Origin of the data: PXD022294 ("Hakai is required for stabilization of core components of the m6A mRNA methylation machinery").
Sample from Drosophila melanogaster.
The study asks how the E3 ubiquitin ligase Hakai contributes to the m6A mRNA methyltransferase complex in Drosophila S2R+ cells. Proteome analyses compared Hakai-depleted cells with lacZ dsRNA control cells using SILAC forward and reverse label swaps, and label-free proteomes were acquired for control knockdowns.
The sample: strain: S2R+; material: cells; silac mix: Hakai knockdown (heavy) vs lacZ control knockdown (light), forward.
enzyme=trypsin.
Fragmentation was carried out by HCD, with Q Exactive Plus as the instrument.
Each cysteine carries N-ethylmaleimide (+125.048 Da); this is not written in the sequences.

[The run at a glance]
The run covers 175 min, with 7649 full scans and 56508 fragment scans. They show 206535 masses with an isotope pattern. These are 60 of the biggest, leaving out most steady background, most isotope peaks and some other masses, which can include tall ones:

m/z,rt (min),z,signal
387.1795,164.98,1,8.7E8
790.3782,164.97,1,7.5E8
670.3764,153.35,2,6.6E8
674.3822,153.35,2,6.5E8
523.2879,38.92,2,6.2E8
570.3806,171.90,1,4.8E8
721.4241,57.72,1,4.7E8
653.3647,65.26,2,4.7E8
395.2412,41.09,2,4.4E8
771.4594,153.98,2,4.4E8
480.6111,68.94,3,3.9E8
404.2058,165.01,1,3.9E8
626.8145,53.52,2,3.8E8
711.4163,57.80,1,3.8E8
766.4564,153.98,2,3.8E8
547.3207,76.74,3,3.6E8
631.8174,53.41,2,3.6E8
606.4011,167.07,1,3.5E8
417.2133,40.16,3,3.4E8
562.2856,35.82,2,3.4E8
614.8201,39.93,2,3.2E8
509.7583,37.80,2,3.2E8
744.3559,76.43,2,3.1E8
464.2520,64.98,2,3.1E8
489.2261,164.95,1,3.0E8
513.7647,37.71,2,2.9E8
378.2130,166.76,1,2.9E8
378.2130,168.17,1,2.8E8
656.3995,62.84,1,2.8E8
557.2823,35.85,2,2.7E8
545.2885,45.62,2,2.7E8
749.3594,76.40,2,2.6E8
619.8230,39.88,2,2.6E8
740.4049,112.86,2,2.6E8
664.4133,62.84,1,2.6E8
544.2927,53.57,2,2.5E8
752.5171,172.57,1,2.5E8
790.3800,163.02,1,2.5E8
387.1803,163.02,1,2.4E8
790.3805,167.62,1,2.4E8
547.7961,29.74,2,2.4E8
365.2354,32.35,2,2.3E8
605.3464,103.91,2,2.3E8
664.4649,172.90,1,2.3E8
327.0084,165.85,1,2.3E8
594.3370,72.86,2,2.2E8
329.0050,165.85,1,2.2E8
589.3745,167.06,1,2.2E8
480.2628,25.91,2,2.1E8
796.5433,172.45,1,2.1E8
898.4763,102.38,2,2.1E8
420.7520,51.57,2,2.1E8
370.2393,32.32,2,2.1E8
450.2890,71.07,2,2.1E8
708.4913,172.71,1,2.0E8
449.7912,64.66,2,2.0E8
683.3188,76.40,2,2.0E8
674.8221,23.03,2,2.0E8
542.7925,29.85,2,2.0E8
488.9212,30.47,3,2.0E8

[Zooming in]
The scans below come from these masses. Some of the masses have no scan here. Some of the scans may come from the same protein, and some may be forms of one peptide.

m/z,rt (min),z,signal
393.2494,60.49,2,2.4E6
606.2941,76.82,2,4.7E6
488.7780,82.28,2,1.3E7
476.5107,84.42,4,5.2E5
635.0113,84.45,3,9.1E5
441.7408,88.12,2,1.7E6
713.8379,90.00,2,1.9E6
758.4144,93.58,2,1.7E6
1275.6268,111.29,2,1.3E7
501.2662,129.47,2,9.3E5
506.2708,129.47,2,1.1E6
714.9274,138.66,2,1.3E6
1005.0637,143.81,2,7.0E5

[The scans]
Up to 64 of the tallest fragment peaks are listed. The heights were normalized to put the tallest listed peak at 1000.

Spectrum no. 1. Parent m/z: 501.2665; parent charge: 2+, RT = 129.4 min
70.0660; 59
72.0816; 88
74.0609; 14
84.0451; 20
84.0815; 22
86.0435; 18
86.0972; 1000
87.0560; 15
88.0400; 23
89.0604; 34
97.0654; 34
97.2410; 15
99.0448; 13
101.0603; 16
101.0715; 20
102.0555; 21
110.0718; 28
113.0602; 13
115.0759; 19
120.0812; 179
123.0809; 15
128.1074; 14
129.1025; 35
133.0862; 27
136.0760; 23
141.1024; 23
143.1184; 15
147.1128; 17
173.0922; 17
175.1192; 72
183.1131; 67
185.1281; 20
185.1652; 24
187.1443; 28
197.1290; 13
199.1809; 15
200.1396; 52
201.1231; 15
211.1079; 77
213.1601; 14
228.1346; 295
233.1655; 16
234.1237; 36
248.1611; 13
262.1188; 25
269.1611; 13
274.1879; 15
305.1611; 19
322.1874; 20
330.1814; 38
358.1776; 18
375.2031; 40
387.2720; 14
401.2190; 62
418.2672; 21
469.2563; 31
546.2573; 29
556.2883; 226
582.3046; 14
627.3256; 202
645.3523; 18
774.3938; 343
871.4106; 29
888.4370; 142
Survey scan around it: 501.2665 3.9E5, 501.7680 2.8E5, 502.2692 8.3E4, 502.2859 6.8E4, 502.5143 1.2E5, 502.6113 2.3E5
First choice: INFASFFR, 0.99
From: E3 ubiquitin-protein ligase Godzilla (gzl, Q9VI20)
Peaks accounted for: 175.1192 = y1; 322.1874 = y2; 469.2563 = y3; 556.2883 = y4; 627.3256 = y5; 774.3938 = y6; 888.4370 = y7; 228.1346 = b2; 375.2031 = b3; 305.1611 = y2-NH3; 871.4106 = y7-NH3; 211.1079 = b2-NH3; 358.1776 = b3-NH3; 200.1396 = a2; 234.1237 = internal-NF-CO; 262.1188 = internal-NF; 86.0972 = imm L/I; 87.0560 = imm N; 120.0812 = imm F

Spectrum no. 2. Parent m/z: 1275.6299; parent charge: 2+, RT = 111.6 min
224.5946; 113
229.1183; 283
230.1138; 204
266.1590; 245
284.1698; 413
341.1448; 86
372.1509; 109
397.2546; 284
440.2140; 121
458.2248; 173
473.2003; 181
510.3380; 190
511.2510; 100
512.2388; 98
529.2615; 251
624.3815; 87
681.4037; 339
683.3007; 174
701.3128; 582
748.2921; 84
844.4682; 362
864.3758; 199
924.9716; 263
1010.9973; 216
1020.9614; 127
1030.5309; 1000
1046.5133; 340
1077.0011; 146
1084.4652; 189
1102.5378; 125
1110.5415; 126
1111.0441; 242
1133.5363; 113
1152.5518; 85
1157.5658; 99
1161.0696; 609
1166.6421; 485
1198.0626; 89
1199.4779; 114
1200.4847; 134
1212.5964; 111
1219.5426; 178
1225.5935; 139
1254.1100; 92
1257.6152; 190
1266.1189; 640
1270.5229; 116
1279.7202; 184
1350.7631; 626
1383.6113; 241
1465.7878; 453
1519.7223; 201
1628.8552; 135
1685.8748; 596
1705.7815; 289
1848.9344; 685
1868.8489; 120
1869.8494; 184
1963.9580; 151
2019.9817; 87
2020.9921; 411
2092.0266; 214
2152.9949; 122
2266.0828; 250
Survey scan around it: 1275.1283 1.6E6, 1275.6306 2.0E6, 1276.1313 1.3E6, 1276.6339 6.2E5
First choice: no peptide assigned

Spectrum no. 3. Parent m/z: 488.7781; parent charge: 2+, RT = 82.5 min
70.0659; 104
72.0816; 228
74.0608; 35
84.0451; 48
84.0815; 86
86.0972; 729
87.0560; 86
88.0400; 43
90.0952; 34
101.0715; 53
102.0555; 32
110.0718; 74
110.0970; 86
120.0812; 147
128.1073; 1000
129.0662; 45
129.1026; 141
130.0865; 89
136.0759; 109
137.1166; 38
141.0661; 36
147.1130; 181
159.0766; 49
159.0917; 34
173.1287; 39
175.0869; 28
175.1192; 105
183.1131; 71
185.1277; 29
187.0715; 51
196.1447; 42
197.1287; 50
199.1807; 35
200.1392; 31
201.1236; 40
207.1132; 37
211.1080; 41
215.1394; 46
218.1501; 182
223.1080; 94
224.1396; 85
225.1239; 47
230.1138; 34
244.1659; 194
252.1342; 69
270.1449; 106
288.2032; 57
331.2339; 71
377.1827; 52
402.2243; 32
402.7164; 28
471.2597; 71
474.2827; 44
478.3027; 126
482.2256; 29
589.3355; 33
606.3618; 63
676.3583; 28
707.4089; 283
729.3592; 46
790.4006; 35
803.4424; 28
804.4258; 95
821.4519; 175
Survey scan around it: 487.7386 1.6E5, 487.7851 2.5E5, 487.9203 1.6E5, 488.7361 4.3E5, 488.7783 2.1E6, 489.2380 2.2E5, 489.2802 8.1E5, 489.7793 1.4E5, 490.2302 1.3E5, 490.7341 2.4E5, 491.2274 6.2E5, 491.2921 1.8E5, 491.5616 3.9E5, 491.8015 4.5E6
First choice: no reliable match

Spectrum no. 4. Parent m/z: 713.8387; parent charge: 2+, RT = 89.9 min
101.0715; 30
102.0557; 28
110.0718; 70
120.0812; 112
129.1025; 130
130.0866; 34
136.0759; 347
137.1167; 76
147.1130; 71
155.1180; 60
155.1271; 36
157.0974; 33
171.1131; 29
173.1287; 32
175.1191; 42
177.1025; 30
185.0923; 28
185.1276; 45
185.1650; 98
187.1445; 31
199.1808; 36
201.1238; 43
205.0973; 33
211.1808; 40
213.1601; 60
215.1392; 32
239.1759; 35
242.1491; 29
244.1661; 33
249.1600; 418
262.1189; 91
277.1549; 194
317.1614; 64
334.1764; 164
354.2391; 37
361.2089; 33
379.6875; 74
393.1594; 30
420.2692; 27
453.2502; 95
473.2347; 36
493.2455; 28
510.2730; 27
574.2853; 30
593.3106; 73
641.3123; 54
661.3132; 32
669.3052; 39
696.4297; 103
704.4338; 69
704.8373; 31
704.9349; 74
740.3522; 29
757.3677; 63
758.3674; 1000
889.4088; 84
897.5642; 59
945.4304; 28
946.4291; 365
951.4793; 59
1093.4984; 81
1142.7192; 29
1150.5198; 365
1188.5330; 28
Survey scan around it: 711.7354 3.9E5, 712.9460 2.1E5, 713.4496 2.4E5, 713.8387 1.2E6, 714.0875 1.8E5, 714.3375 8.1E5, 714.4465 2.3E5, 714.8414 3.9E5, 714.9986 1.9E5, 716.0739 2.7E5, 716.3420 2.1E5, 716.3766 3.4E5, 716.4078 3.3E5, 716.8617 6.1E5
First choice: YLGCVEVFESR, 0.95
From: Protein numb (numb, P16554)
Peaks accounted for: 175.1191 = y1; 1093.4984 = y8; 1150.5198 = y9; 277.1549 = b2; 334.1764 = b3; 889.4088 = b7; 249.1600 = a2; 704.8373 = parent-H2O²⁺; 102.0557 = imm E; 120.0812 = imm F; 136.0759 = imm Y

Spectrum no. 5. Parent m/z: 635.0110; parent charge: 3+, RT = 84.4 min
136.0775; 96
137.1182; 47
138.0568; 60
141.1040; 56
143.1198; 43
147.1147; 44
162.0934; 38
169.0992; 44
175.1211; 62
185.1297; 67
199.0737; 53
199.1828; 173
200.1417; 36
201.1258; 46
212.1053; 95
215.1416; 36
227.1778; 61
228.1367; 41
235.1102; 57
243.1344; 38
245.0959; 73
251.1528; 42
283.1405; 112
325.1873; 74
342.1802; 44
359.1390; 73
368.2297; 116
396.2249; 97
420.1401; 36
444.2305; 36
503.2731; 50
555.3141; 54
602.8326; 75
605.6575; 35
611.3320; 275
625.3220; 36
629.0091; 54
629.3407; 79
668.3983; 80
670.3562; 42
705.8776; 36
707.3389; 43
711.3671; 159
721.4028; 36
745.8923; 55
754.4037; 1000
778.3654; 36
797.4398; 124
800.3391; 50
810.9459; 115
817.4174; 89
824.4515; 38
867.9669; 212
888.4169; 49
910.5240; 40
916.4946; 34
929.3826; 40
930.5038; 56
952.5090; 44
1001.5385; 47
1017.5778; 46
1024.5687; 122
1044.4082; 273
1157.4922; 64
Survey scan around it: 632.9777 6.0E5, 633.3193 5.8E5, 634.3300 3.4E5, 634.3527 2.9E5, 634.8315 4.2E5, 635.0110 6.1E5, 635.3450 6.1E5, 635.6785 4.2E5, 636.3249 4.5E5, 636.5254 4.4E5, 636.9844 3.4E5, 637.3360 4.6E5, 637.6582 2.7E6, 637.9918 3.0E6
First choice: APNLPAHLAEQLTESRR, 0.90
From: E3 ubiquitin-protein ligase Godzilla (gzl, Q9VI20)
Peaks accounted for: 175.1211 = y1; 670.3562 = y11²⁺; 705.8776 = y12²⁺; 754.4037 = y13²⁺; 810.9459 = y14²⁺; 867.9669 = y15²⁺; 916.4946 = y16²⁺; 611.3320 = y16³⁺; 169.0992 = b2; 283.1405 = b3; 396.2249 = b4; 745.8923 = y13-NH3²⁺; 141.1040 = a2; 368.2297 = a4; 629.0091 = parent-H2O³⁺; 629.3407 = parent-NH3³⁺; 325.1873 = internal-PNL

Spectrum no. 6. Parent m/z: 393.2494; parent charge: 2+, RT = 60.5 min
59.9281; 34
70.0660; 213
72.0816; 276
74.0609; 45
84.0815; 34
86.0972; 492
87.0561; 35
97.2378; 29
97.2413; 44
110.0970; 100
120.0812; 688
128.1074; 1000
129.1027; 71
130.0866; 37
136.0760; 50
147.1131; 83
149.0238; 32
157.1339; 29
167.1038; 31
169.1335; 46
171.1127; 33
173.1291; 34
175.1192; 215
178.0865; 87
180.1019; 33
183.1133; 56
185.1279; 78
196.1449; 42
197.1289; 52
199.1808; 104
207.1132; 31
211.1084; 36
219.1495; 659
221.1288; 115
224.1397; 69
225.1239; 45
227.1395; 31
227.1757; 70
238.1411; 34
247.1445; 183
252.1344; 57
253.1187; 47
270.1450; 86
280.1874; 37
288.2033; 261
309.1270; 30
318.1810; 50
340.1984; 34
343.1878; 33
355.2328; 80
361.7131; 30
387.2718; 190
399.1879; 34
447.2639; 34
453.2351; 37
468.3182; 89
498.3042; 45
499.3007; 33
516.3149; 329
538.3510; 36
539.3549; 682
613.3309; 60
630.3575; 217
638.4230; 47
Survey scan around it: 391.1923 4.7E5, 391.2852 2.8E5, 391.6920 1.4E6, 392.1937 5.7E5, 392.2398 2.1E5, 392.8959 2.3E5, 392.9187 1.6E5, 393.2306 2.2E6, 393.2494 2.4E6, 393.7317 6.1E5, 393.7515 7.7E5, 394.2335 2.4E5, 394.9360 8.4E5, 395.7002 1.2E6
First choice: FVALVAR[Label:13C(6)15N(4)], 0.98
From: E3 ubiquitin-protein ligase Godzilla (gzl, Q9VI20)
Peaks accounted for: 185.1279 = y1; 355.2328 = y3; 468.3182 = y4; 539.3549 = y5; 638.4230 = y6; 247.1445 = b2; 318.1810 = b3; 219.1495 = a2; 171.1127 = internal-VA; 72.0816 = imm V; 86.0972 = imm L/I; 120.0812 = imm F

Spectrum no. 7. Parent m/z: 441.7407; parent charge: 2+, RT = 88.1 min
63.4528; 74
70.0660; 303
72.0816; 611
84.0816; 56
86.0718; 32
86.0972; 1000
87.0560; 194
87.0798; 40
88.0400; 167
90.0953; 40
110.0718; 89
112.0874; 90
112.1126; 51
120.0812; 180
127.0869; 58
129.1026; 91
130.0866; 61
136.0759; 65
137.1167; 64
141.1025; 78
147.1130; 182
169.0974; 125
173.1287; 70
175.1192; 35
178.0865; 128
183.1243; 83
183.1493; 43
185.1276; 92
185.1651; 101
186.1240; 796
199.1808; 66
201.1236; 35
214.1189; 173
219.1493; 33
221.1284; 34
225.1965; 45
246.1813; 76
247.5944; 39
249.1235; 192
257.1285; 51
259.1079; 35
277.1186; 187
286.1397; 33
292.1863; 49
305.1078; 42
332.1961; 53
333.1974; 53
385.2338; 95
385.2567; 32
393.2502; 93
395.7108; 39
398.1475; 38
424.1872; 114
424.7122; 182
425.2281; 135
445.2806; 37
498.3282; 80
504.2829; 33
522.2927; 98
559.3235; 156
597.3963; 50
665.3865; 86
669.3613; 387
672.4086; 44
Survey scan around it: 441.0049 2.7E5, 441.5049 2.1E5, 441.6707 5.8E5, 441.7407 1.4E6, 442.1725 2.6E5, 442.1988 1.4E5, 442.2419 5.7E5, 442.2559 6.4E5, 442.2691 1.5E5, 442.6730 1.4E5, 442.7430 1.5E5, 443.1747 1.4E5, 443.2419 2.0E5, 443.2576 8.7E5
First choice: NVFEFVK, 0.99
From: Alpha-1,3-mannosyl-glycoprotein 2-beta-N-acetylglucosaminyltransferase (Mgat1, Q60GL7)
Peaks accounted for: 147.1130 = y1; 246.1813 = y2; 393.2502 = y3; 522.2927 = y4; 669.3613 = y5; 214.1189 = b2; 129.1026 = y1-H2O; 130.0866 = y1-NH3; 504.2829 = y4-H2O; 87.0560 = a1; 186.1240 = a2; 424.1872 = internal-FEF; 72.0816 = imm V; 84.0816 = imm K-NH3; 120.0812 = imm F

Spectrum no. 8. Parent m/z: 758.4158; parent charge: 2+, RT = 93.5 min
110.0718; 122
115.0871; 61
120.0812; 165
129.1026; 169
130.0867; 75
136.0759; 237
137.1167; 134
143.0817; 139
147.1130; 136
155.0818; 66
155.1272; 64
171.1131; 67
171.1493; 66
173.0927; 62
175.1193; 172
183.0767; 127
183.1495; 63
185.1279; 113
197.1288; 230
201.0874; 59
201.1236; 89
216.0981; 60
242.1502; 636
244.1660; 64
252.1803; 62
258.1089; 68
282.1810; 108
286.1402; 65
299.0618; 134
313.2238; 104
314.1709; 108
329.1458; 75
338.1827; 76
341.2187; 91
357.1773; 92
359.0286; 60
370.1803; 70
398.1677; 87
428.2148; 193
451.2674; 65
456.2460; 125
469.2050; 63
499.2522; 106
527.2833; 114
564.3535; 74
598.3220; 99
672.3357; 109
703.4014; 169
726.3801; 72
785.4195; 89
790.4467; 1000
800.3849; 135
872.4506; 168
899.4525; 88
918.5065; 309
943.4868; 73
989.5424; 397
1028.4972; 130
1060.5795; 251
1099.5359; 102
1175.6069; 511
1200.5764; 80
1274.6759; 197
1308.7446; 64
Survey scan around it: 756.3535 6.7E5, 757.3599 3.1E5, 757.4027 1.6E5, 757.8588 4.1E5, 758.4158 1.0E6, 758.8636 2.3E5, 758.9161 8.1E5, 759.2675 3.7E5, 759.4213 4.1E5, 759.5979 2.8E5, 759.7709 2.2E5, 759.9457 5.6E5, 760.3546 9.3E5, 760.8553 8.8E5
First choice: AAVVDAAQPELLYR, 0.99
From: Alpha-1,3-mannosyl-glycoprotein 2-beta-N-acetylglucosaminyltransferase (Mgat1, Q60GL7)
Peaks accounted for: 175.1193 = y1; 338.1827 = y2; 451.2674 = y3; 564.3535 = y4; 790.4467 = y6; 918.5065 = y7; 989.5424 = y8; 1060.5795 = y9; 1175.6069 = y10; 1274.6759 = y11; 143.0817 = b2; 242.1502 = b3; 341.2187 = b4; 456.2460 = b5; 527.2833 = b6; 598.3220 = b7; 726.3801 = b8; 115.0871 = a2; 313.2238 = a4; 171.1131 = internal-AV; 258.1089 = internal-DAA; 286.1402 = internal-VDA; 314.1709 = internal-VVD; 357.1773 = internal-VDAA; 136.0759 = imm Y

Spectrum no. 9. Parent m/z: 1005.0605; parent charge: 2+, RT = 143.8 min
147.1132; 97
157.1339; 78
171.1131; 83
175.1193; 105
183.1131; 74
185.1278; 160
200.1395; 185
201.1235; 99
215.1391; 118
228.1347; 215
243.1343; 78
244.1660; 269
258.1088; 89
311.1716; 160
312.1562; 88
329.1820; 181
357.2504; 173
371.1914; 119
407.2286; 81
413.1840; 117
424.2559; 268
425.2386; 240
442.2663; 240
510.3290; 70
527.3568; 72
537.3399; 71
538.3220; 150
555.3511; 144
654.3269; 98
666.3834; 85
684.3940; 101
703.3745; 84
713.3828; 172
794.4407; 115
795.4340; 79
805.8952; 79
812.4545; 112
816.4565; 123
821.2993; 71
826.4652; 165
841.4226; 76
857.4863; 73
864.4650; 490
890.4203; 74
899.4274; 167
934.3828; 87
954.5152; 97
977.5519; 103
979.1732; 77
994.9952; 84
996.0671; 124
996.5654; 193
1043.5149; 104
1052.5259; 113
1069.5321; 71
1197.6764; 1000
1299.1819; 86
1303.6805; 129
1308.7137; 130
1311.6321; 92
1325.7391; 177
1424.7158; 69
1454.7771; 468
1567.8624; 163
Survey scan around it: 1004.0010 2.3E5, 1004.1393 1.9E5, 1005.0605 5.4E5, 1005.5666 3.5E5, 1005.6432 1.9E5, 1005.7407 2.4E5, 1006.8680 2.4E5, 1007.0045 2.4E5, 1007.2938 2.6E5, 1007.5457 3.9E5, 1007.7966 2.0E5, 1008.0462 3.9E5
First choice: QVTLIEQPDLSDITVLPK, 0.99
From: Alpha-1,3-mannosyl-glycoprotein 2-beta-N-acetylglucosaminyltransferase (Mgat1, Q60GL7)
Peaks accounted for: 147.1132 = y1; 244.1660 = y2; 357.2504 = y3; 1197.6764 = y11; 1325.7391 = y12; 1454.7771 = y13; 1567.8624 = y14; 228.1347 = b2; 329.1820 = b3; 442.2663 = b4; 555.3511 = b5; 684.3940 = b6; 812.4545 = b7; 1308.7137 = y12-NH3; 311.1716 = b3-H2O; 312.1562 = b3-NH3; 424.2559 = b4-H2O; 425.2386 = b4-NH3; 537.3399 = b5-H2O; 538.3220 = b5-NH3; 666.3834 = b6-H2O; 794.4407 = b7-H2O; 795.4340 = b7-NH3; 200.1395 = a2; 527.3568 = a5; 996.0671 = parent-H2O²⁺; 183.1131 = internal-VT-H2O; 201.1235 = internal-VT; 215.1391 = internal-TL; 243.1343 = internal-IE; 258.1088 = internal-EQ; 371.1914 = internal-IEQ; 996.5654 = parent-H2O²⁺+i

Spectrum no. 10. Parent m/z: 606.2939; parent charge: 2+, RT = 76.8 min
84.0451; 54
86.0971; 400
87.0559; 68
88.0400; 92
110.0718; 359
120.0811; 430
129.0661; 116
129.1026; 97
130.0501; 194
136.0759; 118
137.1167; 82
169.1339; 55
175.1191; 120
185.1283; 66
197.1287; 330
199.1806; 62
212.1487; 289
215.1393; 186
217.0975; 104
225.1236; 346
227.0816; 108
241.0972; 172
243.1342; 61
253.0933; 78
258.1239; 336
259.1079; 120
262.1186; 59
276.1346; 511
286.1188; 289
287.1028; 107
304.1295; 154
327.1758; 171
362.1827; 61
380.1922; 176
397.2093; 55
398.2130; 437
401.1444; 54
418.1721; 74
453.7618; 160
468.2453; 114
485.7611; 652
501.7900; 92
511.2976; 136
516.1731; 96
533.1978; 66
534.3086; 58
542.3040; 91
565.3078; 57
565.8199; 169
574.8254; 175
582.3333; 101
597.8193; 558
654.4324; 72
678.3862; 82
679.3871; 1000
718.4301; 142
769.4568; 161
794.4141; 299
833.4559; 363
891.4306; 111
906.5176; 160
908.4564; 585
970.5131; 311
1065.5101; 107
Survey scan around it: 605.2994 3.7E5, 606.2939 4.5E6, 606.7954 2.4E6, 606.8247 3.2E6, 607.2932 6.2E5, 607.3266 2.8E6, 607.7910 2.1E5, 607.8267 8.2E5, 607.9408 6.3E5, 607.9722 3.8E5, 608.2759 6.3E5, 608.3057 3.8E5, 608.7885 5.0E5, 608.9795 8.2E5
First choice: not identified

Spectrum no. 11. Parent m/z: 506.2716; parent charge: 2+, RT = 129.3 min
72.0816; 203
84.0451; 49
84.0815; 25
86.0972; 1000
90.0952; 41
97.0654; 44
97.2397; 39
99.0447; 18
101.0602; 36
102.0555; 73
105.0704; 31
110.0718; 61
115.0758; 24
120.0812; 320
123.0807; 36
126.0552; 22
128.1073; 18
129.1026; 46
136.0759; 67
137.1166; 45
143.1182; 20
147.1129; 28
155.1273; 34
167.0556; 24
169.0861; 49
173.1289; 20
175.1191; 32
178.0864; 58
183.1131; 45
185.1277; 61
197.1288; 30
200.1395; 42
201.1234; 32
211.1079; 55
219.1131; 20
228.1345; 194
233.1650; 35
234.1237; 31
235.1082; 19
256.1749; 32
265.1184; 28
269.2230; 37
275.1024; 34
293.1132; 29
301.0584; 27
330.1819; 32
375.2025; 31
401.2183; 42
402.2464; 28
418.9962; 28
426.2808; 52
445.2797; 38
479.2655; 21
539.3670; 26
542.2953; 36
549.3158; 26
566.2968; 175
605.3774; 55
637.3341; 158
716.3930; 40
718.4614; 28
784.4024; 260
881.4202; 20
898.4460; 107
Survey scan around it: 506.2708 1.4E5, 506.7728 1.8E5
Against scan 1, this peptide measures about 10.01 Da heavier. Recurring here: scan 1's b2 and b3. Moved by the same mass: scan 1's y1 to 185.1277, y3 to 479.2655, y4 to 566.2968, y5 to 637.3341, y6 to 784.4024.
First choice: INFASFFR[Label:13C(6)15N(4)], 0.99
From: E3 ubiquitin-protein ligase Godzilla (gzl, Q9VI20)
Peaks accounted for: 185.1277 = y1; 479.2655 = y3; 566.2968 = y4; 637.3341 = y5; 784.4024 = y6; 898.4460 = y7; 228.1345 = b2; 375.2025 = b3; 881.4202 = y7-NH3; 211.1079 = b2-NH3; 200.1395 = a2; 219.1131 = internal-FA; 235.1082 = internal-SF; 86.0972 = imm L/I; 120.0812 = imm F

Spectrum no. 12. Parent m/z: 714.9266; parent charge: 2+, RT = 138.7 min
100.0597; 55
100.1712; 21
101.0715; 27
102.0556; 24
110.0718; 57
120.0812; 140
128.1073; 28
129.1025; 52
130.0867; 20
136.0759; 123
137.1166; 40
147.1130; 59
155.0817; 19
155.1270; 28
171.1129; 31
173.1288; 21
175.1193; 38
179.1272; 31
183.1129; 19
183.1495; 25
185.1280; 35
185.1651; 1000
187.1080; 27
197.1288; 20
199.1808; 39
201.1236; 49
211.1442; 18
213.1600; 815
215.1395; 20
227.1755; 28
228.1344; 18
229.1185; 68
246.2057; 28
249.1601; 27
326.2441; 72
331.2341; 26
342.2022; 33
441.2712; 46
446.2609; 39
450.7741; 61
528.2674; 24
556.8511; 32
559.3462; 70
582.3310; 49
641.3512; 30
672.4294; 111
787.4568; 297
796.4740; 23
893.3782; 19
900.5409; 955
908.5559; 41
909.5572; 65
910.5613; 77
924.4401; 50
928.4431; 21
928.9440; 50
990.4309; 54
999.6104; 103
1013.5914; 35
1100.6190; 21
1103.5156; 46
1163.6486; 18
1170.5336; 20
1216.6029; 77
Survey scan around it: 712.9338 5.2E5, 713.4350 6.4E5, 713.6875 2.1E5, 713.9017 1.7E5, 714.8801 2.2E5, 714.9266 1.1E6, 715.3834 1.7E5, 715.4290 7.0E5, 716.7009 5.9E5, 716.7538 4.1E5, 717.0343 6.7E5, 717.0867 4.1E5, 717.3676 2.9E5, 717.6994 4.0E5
First choice: unknown

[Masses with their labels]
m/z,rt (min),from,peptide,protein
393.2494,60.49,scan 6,FVALVAR[Label:13C(6)15N(4)],gzl
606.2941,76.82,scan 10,unknown,-
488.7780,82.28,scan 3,unknown,-
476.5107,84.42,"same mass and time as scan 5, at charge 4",APNLPAHLAEQLTESRR,gzl
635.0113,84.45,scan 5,APNLPAHLAEQLTESRR,gzl
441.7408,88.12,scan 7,NVFEFVK,Mgat1
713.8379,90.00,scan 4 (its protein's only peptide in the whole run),YLGCVEVFESR,numb (rests on one peptide)
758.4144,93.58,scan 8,AAVVDAAQPELLYR,Mgat1
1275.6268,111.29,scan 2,unknown,-
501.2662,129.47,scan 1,INFASFFR,gzl
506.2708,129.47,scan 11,INFASFFR[Label:13C(6)15N(4)],gzl
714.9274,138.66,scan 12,unknown,-
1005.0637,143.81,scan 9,QVTLIEQPDLSDITVLPK,Mgat1

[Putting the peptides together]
- Scans 1, 5, 6 and 11: 3 peptides of E3 ubiquitin-protein ligase Godzilla (gzl, Q9VI20). These scans cover residues 89-95, 398-414 and 420-427 of its 536 residues.
- Scans 7, 8 and 9: 3 peptides of Alpha-1,3-mannosyl-glycoprotein 2-beta-N-acetylglucosaminyltransferase (Mgat1, Q60GL7). These scans cover residues 60-66, 172-189 and 260-273 of its 458 residues.